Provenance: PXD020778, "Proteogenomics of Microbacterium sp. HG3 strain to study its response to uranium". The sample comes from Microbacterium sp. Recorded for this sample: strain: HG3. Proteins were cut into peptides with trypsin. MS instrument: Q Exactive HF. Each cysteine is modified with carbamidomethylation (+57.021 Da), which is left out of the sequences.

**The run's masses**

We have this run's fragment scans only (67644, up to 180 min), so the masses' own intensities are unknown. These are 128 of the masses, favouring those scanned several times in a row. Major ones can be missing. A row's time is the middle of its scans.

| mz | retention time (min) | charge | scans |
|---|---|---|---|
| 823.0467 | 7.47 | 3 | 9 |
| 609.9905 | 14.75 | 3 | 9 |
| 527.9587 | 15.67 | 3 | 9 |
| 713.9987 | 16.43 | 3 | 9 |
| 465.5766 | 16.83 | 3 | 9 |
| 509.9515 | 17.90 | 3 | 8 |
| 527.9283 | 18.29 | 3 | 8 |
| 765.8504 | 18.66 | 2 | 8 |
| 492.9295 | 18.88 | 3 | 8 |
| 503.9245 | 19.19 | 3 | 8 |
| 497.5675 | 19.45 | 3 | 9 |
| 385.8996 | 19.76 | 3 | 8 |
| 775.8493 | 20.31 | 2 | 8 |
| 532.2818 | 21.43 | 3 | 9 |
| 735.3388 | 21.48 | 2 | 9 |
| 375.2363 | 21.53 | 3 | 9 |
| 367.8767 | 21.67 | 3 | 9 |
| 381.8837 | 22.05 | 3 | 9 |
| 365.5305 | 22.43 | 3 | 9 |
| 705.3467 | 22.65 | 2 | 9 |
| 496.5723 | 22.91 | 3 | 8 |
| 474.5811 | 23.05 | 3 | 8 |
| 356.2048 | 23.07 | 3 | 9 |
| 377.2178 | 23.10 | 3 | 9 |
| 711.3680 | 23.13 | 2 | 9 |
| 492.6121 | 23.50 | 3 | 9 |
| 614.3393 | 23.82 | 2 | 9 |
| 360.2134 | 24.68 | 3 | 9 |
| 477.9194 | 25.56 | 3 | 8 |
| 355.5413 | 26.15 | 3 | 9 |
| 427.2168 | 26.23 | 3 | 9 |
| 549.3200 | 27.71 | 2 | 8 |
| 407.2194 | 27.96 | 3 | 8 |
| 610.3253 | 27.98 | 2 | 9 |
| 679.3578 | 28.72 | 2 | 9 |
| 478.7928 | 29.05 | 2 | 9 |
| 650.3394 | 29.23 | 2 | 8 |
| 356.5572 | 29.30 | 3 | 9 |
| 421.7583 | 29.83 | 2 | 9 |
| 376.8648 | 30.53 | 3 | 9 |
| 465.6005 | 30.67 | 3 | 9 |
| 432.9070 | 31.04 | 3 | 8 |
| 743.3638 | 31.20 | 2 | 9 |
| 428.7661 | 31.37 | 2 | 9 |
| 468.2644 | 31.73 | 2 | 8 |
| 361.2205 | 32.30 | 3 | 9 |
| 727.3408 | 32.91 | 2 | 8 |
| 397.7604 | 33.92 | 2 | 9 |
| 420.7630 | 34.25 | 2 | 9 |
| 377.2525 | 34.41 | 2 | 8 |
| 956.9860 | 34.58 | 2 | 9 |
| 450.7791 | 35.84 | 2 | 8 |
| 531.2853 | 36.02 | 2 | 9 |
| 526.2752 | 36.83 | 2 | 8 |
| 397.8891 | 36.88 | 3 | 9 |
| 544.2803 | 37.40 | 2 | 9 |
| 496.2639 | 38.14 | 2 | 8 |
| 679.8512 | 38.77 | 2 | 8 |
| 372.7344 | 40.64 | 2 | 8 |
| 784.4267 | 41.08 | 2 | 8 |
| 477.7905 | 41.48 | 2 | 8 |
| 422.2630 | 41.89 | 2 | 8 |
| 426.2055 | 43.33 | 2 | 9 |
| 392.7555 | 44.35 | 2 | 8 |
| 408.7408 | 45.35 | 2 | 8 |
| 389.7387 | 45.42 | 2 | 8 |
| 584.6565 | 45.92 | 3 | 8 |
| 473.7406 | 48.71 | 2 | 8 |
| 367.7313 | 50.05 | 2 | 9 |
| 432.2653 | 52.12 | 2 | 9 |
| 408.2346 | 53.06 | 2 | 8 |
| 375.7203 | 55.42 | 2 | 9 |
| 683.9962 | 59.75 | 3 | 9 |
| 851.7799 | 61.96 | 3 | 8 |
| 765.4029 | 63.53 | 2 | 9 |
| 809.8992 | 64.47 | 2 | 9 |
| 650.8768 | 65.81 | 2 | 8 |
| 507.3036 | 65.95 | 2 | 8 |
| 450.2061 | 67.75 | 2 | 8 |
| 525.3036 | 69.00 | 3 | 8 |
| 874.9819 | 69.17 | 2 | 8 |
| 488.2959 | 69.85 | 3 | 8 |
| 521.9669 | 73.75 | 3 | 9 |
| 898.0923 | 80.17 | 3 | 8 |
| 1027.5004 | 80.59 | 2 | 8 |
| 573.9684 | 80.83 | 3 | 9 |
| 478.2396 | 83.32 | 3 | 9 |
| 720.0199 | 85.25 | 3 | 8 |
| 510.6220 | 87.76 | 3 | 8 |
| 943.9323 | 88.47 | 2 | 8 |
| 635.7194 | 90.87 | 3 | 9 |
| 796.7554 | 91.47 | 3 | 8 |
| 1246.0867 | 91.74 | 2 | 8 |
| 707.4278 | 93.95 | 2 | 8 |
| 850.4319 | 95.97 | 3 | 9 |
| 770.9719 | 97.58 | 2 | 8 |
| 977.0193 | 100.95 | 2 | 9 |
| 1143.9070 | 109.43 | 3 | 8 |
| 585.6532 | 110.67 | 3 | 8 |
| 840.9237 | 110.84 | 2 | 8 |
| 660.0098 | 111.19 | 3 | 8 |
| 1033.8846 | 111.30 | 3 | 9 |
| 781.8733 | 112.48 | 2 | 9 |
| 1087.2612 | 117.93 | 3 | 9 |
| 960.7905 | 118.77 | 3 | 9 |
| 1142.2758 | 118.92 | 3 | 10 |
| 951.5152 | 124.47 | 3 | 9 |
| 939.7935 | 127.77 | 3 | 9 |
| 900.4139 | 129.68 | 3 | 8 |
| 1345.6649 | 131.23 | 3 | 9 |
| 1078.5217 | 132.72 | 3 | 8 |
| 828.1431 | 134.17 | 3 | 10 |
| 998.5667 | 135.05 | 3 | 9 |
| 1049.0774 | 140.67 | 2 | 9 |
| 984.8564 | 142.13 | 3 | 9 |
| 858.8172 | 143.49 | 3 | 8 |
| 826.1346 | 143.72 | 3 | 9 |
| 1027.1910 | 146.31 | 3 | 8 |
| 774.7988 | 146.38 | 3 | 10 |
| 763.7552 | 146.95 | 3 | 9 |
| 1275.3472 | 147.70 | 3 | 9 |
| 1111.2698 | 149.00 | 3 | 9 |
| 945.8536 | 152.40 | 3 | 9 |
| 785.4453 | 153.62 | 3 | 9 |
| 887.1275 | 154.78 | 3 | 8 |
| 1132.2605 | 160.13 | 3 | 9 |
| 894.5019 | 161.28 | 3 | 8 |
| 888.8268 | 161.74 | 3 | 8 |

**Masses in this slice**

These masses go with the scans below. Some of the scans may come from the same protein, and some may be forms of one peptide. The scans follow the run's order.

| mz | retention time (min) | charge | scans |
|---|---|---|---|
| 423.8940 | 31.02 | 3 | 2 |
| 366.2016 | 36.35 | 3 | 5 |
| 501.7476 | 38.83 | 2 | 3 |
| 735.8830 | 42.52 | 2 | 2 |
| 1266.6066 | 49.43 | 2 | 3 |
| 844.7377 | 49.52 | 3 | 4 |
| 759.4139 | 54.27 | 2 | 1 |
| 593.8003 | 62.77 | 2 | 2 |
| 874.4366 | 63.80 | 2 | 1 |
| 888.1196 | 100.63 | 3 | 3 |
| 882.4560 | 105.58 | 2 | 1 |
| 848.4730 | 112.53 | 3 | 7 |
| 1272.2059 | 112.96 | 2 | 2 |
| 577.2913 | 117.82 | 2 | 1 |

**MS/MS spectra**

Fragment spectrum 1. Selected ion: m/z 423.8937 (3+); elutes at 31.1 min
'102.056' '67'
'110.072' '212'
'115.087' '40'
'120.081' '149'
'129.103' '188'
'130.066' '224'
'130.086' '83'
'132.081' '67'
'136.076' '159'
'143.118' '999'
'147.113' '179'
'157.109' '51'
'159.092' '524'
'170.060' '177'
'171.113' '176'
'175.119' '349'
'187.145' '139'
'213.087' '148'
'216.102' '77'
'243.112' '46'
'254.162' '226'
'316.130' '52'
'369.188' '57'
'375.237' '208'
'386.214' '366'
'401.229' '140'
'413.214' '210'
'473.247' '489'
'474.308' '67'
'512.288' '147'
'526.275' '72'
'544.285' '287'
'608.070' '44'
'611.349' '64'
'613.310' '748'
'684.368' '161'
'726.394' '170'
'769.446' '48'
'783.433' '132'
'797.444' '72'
First choice: RPFPDLASPNR
Reliability: confident
Other contenders: -
Protein: DNA polymerase I (polA, A0A4Y4B5C0, Microbacterium maritypicum)
Assigned peaks:
- 120.08: Imm-F
- 157.11: y1-H2O
- 175.12: y1
- 213.09: internal PD
- 254.16: b2
- 369.19: y3-NH3
- 386.21: y3
- 401.23: b3
- 473.25: y4
- 526.28: y5-H2O
- 544.29: y5
- 613.31: b5
- 726.39: b6

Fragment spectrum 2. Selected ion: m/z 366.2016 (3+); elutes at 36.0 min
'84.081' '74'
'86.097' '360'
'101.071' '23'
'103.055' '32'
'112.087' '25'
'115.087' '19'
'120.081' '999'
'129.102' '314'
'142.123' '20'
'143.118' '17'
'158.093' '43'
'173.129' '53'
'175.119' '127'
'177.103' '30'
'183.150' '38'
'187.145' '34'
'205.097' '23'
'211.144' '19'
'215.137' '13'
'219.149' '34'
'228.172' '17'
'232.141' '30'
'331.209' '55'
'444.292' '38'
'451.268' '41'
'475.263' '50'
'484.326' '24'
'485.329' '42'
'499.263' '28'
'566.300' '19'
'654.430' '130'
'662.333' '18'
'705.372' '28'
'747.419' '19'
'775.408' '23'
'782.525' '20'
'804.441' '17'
First choice: FGAVRDYLR
Reliability: confident
Other contenders: -
Protein: DNA polymerase I (polA, A0A4Y4B5C0, Microbacterium maritypicum)
Assigned peaks:
- 86.10: Imm-L/I
- 112.09: Imm-R-NH3
- 120.08: Imm-F
- 158.09: y1-NH3
- 175.12: y1
- 177.10: a2
- 205.10: b2
- 451.27: y3
- 475.26: y8(2+)
- 566.30: y4
- 705.37: y5-NH3
- 804.44: y6-NH3
Probably mixed in: ITVKPILVGR/3 at m/z 365.91, with b2 215.14, y2 232.14, y3 331.21, y4 444.29, y6 654.43, y7 782.53

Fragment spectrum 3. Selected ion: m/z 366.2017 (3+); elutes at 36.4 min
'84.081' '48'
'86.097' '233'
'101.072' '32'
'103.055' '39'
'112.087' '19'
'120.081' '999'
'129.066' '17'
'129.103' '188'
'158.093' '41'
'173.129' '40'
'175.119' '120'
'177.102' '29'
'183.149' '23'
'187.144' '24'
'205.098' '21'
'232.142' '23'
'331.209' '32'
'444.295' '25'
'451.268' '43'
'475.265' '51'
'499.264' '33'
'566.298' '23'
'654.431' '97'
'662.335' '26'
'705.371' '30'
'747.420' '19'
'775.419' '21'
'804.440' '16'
The same precursor as scan 2 and at about the same time. Shared peaks include that scan's b2, y1, y3, y4 and y8(2+).
First choice: FGAVRDYLR
Reliability: confident
Other contenders: -
Protein: DNA polymerase I (polA, A0A4Y4B5C0, Microbacterium maritypicum)
Assigned peaks:
- 86.10: Imm-L/I
- 101.07: internal GA-CO
- 112.09: Imm-R-NH3
- 120.08: Imm-F
- 129.07: internal GA
- 158.09: y1-NH3
- 175.12: y1
- 177.10: a2
- 205.10: b2
- 451.27: y3
- 475.27: y8(2+)
- 566.30: y4
- 705.37: y5-NH3
- 804.44: y6-NH3

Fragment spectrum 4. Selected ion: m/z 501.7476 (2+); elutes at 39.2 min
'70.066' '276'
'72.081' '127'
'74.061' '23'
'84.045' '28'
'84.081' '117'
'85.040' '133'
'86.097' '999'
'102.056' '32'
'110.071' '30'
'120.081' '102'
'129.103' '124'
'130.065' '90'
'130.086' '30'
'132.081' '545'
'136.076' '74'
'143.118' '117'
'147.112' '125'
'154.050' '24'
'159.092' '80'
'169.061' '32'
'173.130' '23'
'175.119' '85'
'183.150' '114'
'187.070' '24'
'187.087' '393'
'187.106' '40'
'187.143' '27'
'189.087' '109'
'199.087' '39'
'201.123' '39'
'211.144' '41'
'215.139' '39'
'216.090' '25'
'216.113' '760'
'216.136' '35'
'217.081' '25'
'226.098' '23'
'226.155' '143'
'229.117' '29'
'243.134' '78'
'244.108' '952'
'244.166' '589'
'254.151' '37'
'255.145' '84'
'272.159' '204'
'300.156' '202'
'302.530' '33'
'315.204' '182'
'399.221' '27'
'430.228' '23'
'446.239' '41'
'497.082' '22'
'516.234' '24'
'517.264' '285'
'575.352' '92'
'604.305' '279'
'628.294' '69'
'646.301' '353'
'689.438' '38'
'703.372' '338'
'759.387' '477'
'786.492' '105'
First choice: GWIESDAPK
Reliability: possible
Other contenders: GWLESDAPK (possible)
Protein: a variant or close relative of DNA polymerase I (polA, A0A4Y4B5C0, Microbacterium maritypicum)
Assigned peaks for the first candidate:
- 70.07: Imm-P
- 84.05: Imm-E-H2O
- 84.08: Imm-K-NH3
- 86.10: Imm-L/I
- 102.06: Imm-E
- 129.10: y1-H2O
- 130.09: y1-NH3
- 147.11: y1
- 159.09: Imm-W
- 187.07: internal DA
- 189.09: internal ES-CO
- 215.14: internal IE-CO
- 216.11: a2
- 217.08: internal ES
- 226.10: b2-H2O
- 226.16: y2-H2O
- 243.13: internal IE
- 244.11: b2
- 244.17: y2
- 315.20: y3
- 430.23: y4
- 517.26: y5
- 628.29: y6-H2O
- 646.30: y6
- 759.39: y7

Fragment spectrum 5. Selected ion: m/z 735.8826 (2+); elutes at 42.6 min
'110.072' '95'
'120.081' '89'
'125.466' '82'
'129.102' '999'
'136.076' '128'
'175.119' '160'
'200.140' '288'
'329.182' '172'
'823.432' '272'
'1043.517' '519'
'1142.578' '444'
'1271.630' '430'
First choice: AKEVGYTETIFGR
Reliability: probable
Other contenders: -
Protein: DNA polymerase I (polA, A0A4Y4B5C0, Microbacterium maritypicum)
Assigned peaks:
- 120.08: Imm-F
- 136.08: Imm-Y
- 175.12: y1
- 200.14: b2
- 329.18: b3
- 823.43: y7
- 1043.52: y9
- 1142.58: y10
- 1271.63: y11

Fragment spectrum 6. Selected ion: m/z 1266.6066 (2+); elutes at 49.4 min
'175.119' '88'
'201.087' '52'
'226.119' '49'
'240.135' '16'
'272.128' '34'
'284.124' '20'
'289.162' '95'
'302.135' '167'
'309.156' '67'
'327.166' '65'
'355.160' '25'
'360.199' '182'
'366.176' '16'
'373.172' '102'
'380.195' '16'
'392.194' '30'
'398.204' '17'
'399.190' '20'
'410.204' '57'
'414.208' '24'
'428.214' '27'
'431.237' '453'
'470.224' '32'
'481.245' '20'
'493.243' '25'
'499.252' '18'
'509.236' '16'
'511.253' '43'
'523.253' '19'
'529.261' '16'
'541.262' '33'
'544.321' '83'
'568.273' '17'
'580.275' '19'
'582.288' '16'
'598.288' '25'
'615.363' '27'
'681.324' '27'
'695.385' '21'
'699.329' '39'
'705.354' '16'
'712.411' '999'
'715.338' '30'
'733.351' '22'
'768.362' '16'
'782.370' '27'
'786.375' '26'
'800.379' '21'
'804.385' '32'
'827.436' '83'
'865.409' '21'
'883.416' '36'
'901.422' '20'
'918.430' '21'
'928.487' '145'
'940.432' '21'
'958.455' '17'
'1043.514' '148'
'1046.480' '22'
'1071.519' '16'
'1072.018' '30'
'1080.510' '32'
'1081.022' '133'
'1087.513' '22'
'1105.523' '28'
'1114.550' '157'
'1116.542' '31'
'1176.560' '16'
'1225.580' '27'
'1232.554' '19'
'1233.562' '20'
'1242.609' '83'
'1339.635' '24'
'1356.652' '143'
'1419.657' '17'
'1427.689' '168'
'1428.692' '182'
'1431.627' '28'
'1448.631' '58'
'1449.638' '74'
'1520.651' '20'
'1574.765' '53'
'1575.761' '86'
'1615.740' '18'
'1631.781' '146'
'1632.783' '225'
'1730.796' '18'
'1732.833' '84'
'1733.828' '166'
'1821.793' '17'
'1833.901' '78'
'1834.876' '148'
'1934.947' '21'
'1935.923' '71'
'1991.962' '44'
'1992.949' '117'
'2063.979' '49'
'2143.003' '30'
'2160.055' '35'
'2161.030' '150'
First choice: TAEAPAGTTTGFANQADTDPAIAANR
Reliability: confident
Other contenders: -
Assigned peaks:
- 175.12: y1
- 201.09: internal AE
- 226.12: internal PAG
- 240.14: internal APA
- 284.12: b3-H2O
- 289.16: y2
- 302.14: b3
- 327.17: internal PAGT
- 355.16: b4-H2O
- 360.20: y3
- 373.17: b4
- 414.21: y4-NH3
- 428.21: internal PAGTT
- 431.24: y4
- 470.22: b5
- 523.25: b6-H2O
- 529.26: internal PAGTTT
- 541.26: b6
- 544.32: y5
- 580.28: b7-H2O
- 598.29: b7
- 615.36: y6
- 681.32: b8-H2O
- 695.39: y7-NH3
- 699.33: b8
- 712.41: y7
- 782.37: b9-H2O
- 800.38: b9
- 827.44: y8
- 883.42: b10-H2O
- 901.42: b10
- 928.49: y9
- 940.43: b11-H2O
- 958.46: b11
- 1043.51: y10
- 1071.52: y22-H2O(2+)
- 1072.02: y22-NH3(2+)
- 1087.51: b12-H2O
- 1105.52: b12
- 1114.55: y11
- 1176.56: b13
- 1225.58: y12-NH3
- 1242.61: y12
- 1339.64: y13-NH3
- 1356.65: y13
- 1427.69: y14
- 1428.69: y14+i
- 1574.77: y15
- 1575.76: y15+i
- 1631.78: y16
- 1632.78: y16+i
- 1732.83: y17
- 1733.83: y17+i
- 1991.96: y20
- 2143.00: y22-NH3

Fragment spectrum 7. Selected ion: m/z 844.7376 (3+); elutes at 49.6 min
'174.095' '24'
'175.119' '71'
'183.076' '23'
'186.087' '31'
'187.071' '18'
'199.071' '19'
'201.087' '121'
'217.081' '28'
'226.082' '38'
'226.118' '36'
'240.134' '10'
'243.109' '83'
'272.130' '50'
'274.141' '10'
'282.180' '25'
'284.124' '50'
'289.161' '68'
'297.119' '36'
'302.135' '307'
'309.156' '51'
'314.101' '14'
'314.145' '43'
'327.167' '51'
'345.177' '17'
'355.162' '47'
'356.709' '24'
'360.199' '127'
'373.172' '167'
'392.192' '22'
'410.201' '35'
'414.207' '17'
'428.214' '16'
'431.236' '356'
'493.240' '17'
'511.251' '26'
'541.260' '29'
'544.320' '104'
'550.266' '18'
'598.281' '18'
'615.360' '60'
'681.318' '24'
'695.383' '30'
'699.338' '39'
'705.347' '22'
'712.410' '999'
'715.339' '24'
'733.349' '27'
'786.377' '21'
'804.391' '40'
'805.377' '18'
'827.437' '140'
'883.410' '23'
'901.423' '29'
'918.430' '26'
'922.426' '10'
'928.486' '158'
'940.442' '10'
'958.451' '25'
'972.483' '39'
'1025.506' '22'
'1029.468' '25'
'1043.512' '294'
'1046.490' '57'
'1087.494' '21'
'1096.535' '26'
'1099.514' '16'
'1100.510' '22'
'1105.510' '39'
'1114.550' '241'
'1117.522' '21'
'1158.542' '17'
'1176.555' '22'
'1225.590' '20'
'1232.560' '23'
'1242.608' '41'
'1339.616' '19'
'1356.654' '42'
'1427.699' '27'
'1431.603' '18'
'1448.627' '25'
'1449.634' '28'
The same neutral mass as scan 6, in a different charge state and at about the same time. The peaks in common include scan 6's y7, y8, y9, y10, y11, y12, y13 and y14.
First choice: TAEAPAGTTTGFANQADTDPAIAANR
Reliability: confident
Other contenders: -
Assigned peaks:
- 175.12: y1
- 183.08: internal AE-H2O
- 186.09: internal AN
- 187.07: internal AD
- 199.07: internal DT-H2O
- 201.09: internal AE
- 217.08: internal DT
- 226.12: internal PAG
- 240.13: internal APA
- 243.11: internal NQ
- 274.14: a3
- 282.18: internal PAI
- 284.12: b3-H2O
- 289.16: y2
- 302.14: b3
- 314.15: internal ANQ
- 327.17: internal PAGT
- 345.18: a4
- 355.16: b4-H2O
- 356.71: y7(2+)
- 360.20: y3
- 373.17: b4
- 414.21: y4-NH3
- 428.21: internal PAGTT
- 431.24: y4
- 541.26: b6
- 544.32: y5
- 598.28: b7
- 615.36: y6
- 681.32: b8-H2O
- 695.38: y7-NH3
- 699.34: b8
- 705.35: y14-H2O(2+)
- 712.41: y7
- 827.44: y8
- 883.41: b10-H2O
- 901.42: b10
- 928.49: y9
- 940.44: b11-H2O
- 958.45: b11
- 1025.51: y10-H2O
- 1043.51: y10
- 1096.54: y11-H2O
- 1105.51: b12
- 1114.55: y11
- 1158.54: b13-H2O
- 1176.56: b13
- 1225.59: y12-NH3
- 1242.61: y12
- 1339.62: y13-NH3
- 1356.65: y13
- 1427.70: y14

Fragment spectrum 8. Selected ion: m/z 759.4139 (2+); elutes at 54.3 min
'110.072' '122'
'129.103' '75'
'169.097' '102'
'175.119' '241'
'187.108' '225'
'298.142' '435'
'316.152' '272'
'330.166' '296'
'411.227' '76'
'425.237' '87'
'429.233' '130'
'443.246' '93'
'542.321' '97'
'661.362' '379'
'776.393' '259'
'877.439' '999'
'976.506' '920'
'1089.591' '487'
First choice: VSELLVTDGTVTGAR
Reliability: confident
Other contenders: -
Assigned peaks:
- 169.10: b2-H2O
- 175.12: y1
- 187.11: b2
- 298.14: b3-H2O
- 316.15: b3
- 330.17: internal SEL
- 411.23: b4-H2O
- 429.23: b4
- 542.32: b5
- 661.36: y7
- 776.39: y8
- 877.44: y9
- 976.51: y10
- 1089.59: y11

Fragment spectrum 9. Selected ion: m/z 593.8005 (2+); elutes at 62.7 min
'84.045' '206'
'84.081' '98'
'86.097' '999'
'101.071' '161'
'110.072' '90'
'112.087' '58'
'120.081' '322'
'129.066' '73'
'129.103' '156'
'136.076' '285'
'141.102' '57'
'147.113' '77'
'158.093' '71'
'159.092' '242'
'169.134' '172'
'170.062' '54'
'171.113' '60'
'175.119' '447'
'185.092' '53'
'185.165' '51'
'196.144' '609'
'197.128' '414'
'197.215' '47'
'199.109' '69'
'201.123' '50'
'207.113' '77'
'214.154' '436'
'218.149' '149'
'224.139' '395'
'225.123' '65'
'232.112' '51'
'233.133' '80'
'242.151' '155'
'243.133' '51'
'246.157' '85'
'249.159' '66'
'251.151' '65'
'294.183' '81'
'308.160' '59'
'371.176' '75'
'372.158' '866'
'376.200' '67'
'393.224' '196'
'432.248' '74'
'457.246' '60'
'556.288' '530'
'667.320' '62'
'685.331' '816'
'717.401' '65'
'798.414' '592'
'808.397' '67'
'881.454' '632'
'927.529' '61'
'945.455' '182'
First choice: QLM(ox)IEYFAR
Reliability: confident
Other contenders: -
Protein: DNA polymerase I (polA, A0A4Y4B5C0, Microbacterium maritypicum)
Assigned peaks:
- 84.05: Imm-E-H2O
- 86.10: Imm-L/I
- 101.07: a1
- 112.09: Imm-R-NH3
- 120.08: Imm-F
- 136.08: Imm-Y
- 158.09: y1-NH3
- 175.12: y1
- 214.15: a2
- 224.14: b2-H2O
- 225.12: b2-NH3
- 242.15: b2
- 243.13: internal IE
- 246.16: y2
- 371.18: b3-H2O
- 372.16: b3-NH3
- 376.20: y3-NH3
- 393.22: y3
- 556.29: y4
- 667.32: y5-H2O
- 685.33: y5
- 798.41: y6
- 881.45: y7-CH4SO
- 945.46: y7

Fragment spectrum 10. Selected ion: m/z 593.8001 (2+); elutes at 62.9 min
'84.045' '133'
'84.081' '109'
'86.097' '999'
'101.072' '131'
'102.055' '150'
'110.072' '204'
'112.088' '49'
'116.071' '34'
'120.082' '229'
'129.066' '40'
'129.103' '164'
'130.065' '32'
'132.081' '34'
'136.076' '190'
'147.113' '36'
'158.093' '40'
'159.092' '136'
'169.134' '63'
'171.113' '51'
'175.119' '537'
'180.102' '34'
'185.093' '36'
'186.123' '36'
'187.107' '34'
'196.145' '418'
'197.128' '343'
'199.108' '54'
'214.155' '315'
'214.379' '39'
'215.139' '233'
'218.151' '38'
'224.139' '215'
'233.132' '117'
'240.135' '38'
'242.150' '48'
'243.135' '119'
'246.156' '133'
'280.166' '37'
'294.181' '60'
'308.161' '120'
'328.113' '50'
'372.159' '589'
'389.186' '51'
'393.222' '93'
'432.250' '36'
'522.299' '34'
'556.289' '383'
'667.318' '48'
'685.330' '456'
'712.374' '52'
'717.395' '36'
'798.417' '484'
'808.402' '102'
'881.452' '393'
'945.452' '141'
The same precursor as scan 9 and at about the same time. Shared peaks include that scan's b2, y1, y2, y3, y4, y5, y6 and y7.
First choice: QLM(ox)IEYFAR
Reliability: confident
Other contenders: -
Protein: DNA polymerase I (polA, A0A4Y4B5C0, Microbacterium maritypicum)
Assigned peaks:
- 84.05: Imm-E-H2O
- 86.10: Imm-L/I
- 101.07: a1
- 102.06: Imm-E
- 112.09: Imm-R-NH3
- 120.08: Imm-F
- 136.08: Imm-Y
- 158.09: y1-NH3
- 175.12: y1
- 214.16: a2
- 215.14: internal IE-CO
- 224.14: b2-H2O
- 242.15: b2
- 243.14: internal IE
- 246.16: y2
- 372.16: b3-NH3
- 389.19: b3
- 393.22: y3
- 556.29: y4
- 667.32: y5-H2O
- 685.33: y5
- 798.42: y6
- 881.45: y7-CH4SO
- 945.45: y7

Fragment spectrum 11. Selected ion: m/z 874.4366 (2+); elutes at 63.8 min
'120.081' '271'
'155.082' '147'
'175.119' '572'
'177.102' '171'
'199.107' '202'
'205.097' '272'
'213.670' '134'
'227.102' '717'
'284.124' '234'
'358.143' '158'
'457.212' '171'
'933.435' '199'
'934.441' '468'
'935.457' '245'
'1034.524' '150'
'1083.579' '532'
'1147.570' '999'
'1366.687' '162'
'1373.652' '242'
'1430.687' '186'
First choice: GFLGPEPSTEM(ox)IAQVR
Reliability: probable
Other contenders: -
Assigned peaks:
- 120.08: Imm-F
- 155.08: internal GP
- 175.12: y1
- 177.10: a2
- 199.11: internal PE-CO
- 205.10: b2
- 227.10: internal PE
- 284.12: internal GPE
- 1083.58: y10-CH4SO
- 1147.57: y10
- 1366.69: y13-CH4SO
- 1373.65: y12
- 1430.69: y13

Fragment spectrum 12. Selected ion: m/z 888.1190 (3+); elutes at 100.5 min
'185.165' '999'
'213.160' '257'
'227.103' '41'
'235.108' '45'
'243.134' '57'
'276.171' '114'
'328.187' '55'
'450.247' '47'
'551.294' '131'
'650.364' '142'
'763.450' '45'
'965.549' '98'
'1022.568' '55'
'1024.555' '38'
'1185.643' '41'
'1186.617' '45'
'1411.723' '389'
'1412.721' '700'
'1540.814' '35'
First choice: LVDGDSFLEFKPEYGTTLVTGFAR
Reliability: probable
Other contenders: -
Assigned peaks:
- 185.17: a2
- 213.16: b2
- 227.10: internal PE
- 235.11: internal SF
- 243.13: internal LE
- 276.17: internal FK
- 328.19: b3
- 450.25: y4
- 551.29: y5
- 650.36: y6
- 763.45: y7
- 965.55: y9
- 1022.57: y10
- 1185.64: y11
- 1411.72: y13

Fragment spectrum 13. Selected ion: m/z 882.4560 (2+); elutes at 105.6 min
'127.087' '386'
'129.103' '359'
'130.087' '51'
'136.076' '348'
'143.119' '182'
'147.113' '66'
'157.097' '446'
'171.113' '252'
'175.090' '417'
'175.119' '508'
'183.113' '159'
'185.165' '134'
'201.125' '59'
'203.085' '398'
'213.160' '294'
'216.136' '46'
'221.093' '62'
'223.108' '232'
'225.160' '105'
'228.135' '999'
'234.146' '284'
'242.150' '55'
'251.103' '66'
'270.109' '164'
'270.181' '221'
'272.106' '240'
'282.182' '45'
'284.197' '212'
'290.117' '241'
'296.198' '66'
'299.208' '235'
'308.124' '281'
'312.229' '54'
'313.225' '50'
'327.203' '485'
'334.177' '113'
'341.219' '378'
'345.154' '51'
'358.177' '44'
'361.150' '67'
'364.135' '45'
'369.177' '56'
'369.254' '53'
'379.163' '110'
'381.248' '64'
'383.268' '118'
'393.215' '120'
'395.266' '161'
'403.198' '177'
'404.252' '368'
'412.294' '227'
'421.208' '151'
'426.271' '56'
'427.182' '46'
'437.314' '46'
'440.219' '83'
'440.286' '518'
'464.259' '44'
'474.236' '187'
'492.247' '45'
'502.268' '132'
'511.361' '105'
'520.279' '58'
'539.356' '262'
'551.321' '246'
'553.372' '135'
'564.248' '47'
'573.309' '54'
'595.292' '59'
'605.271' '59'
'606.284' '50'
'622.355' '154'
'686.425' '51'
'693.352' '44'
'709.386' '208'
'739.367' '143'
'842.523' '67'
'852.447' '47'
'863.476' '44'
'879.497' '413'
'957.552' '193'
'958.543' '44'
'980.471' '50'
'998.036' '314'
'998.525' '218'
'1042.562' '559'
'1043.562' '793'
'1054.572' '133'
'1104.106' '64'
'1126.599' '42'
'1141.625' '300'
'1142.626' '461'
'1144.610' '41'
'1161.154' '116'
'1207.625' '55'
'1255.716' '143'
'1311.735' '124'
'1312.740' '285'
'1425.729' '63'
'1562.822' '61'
First choice: AMSYGLVYGLSAFGLSK
Reliability: confident
Other contenders: -
Protein: DNA polymerase I (polA, A0A4Y4B5C0, Microbacterium maritypicum)
Assigned peaks:
- 129.10: y1-H2O
- 130.09: y1-NH3
- 136.08: Imm-Y
- 147.11: y1
- 175.09: a2
- 203.09: b2
- 216.14: y2-H2O
- 234.15: y2
- 270.18: internal GLV
- 272.11: b3-H2O
- 290.12: b3
- 308.12: internal SYG
- 334.18: internal YGL
- 404.25: y4
- 421.21: internal SYGL
- 551.32: y5
- 605.27: b6-H2O
- 622.36: y6
- 709.39: y7
- 879.50: y9
- 1042.56: y10
- 1141.63: y11
- 1311.74: y13
Probably mixed in: GVAVLVIPGDVALADIADDRAVVIER/3 at m/z 882.83, with b2 157.10, y1 175.12, b3 228.14, b4 327.20, b5 440.29, b6 539.36, y6 686.43, y7 842.52, y8 957.55

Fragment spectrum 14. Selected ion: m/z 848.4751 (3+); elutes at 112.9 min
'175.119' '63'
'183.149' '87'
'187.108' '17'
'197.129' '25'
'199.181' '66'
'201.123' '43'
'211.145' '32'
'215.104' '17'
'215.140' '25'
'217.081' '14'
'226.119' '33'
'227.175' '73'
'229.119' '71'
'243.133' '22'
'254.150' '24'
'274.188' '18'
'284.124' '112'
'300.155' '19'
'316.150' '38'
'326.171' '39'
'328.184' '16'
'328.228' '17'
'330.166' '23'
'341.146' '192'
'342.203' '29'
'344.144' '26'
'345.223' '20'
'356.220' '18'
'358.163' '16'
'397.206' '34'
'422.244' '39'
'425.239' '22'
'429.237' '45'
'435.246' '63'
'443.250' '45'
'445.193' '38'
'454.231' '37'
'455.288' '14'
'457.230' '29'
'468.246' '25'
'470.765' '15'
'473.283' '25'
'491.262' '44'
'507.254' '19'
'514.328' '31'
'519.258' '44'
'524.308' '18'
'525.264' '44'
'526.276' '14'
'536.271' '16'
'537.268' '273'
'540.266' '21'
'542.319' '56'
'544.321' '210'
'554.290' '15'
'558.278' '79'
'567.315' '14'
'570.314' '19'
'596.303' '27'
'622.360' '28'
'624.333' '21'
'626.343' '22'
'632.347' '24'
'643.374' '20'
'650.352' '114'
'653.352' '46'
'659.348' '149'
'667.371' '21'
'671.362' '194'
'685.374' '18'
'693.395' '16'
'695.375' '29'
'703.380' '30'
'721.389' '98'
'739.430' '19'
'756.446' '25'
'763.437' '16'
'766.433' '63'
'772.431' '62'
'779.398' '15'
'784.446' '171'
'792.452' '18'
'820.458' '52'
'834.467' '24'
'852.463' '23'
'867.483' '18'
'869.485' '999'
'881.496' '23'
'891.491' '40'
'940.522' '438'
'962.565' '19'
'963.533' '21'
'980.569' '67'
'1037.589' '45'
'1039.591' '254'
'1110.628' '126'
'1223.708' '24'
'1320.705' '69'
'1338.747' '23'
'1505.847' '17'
First choice: LLTDVELPVGPADLAVAPIDAQAVR
Reliability: confident
Other contenders: -
Protein: DNA polymerase I (polA, A0A4Y4B5C0, Microbacterium maritypicum)
Assigned peaks:
- 175.12: y1
- 183.15: internal LP-CO
- 187.11: internal DV-CO
- 197.13: internal PV
- 199.18: a2
- 201.12: internal VE-CO
- 211.15: internal LP
- 215.10: internal DV
- 215.14: internal LT
- 217.08: internal TD
- 226.12: internal GPA
- 227.18: b2
- 229.12: internal VE
- 243.13: internal EL
- 254.15: internal PVG
- 274.19: y2
- 284.12: internal PAD
- 300.16: internal ADL
- 316.15: internal TDV
- 326.17: internal PID
- 330.17: internal LTD
- 341.15: internal GPAD
- 342.20: internal VEL
- 344.14: internal DVE
- 345.22: y3
- 397.21: internal PADL
- 425.24: b4-H2O
- 429.24: internal LTDV
- 435.25: y8(2+)
- 443.25: b4
- 445.19: internal TDVE
- 457.23: internal DVEL
- 468.25: internal PADLA
- 470.77: y9(2+)
- 473.28: y4
- 514.33: a5
- 524.31: b5-H2O
- 525.26: internal PIDAQ
- 537.27: internal PVGPAD
- 542.32: b5
- 544.32: y5
- 567.32: internal PADLAV
- 596.30: internal PIDAQA
- 653.35: b6-H2O
- 659.35: y6
- 671.36: b6
- 756.45: a7
- 766.43: b7-H2O
- 772.43: y7
- 784.45: b7
- 852.46: y8-NH3
- 869.49: y8
- 881.50: b8
- 940.52: y9
- 962.57: b9-H2O
- 980.57: b9
- 1037.59: b10
- 1039.59: y10
- 1110.63: y11
- 1223.71: y12
- 1320.71: b13
- 1338.75: y13

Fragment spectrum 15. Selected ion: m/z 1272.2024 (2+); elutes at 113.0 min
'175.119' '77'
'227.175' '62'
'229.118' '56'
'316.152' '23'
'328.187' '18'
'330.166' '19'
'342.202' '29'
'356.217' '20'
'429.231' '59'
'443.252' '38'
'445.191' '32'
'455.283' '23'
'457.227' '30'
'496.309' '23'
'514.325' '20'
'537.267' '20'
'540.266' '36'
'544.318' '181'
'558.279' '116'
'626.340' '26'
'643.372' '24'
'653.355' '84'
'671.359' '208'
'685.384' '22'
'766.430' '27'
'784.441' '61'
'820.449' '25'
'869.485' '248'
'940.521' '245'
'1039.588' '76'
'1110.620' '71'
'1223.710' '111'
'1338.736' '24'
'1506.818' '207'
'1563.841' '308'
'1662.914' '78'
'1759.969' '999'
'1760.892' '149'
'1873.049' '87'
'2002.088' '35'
The same neutral mass as scan 14, at another charge and at about the same time. Shared peaks include scan 14's y1, y5, y8, y9, y10, y11, y12 and y13.
First choice: LLTDVELPVGPADLAVAPIDAQAVR
Reliability: confident
Other contenders: -
Protein: DNA polymerase I (polA, A0A4Y4B5C0, Microbacterium maritypicum)
Assigned peaks:
- 175.12: y1
- 227.18: b2
- 229.12: internal VE
- 316.15: internal TDV
- 330.17: internal LTD
- 342.20: internal VEL
- 429.23: internal LTDV
- 443.25: b4
- 445.19: internal TDVE
- 457.23: internal DVEL
- 537.27: internal PVGPAD
- 544.32: y5
- 653.36: b6-H2O
- 671.36: b6
- 766.43: b7-H2O
- 784.44: b7
- 869.49: y8
- 940.52: y9
- 1039.59: y10
- 1110.62: y11
- 1223.71: y12
- 1338.74: y13
- 1506.82: y15
- 1563.84: y16
- 1662.91: y17
- 1759.97: y18
- 1873.05: y19
- 2002.09: y20

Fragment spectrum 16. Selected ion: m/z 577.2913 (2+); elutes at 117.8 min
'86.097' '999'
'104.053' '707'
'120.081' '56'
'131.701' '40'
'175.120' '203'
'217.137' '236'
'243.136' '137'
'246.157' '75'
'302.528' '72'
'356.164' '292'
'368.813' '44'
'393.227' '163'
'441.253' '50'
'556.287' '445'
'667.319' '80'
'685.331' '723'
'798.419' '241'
Against scan 10, this peptide measures about 33.02 Da lighter. Recurring here: scan 10's y1, y2, y3, y4, y5 and y6. Moved by the same mass: scan 10's b3 to 356.16.
First choice: (pyro)-QLMIEYFAR
Reliability: confident
Other contenders: -
Protein: DNA polymerase I (polA, A0A4Y4B5C0, Microbacterium maritypicum)
Assigned peaks:
- 86.10: Imm-L/I
- 104.05: Imm-M
- 120.08: Imm-F
- 175.12: y1
- 243.14: internal IE
- 246.16: y2
- 356.16: b3
- 393.23: y3
- 556.29: y4
- 667.32: y5-H2O
- 685.33: y5
- 798.42: y6

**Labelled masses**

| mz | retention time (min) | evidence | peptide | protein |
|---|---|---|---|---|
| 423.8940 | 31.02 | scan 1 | RPFPDLASPNR | polA |
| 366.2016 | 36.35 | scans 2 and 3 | FGAVRDYLR | polA |
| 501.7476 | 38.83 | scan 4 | GWIESDAPK (I or L uncertain) | a variant or close relative of polA |
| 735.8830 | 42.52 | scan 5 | AKEVGYTETIFGR | polA |
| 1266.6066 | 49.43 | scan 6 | TAEAPAGTTTGFANQADTDPAIAANR | - |
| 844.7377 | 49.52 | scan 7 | TAEAPAGTTTGFANQADTDPAIAANR | - |
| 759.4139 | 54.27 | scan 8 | VSELLVTDGTVTGAR | - |
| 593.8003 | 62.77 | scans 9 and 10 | QLM(ox)IEYFAR | polA |
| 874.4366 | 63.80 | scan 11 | GFLGPEPSTEM(ox)IAQVR | - |
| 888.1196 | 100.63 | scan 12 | LVDGDSFLEFKPEYGTTLVTGFAR | - |
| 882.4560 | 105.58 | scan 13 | AMSYGLVYGLSAFGLSK | polA |
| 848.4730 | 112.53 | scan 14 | LLTDVELPVGPADLAVAPIDAQAVR | polA |
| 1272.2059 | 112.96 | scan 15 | LLTDVELPVGPADLAVAPIDAQAVR | polA |
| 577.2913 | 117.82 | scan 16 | (pyro)-QLMIEYFAR | polA |

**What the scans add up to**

- Scans 1, 2, 3, 4, 5, 9, 10, 13, 14, 15 and 16: 7 peptides of DNA polymerase I (polA, A0A4Y4B5C0, Microbacterium maritypicum) or of its close relatives.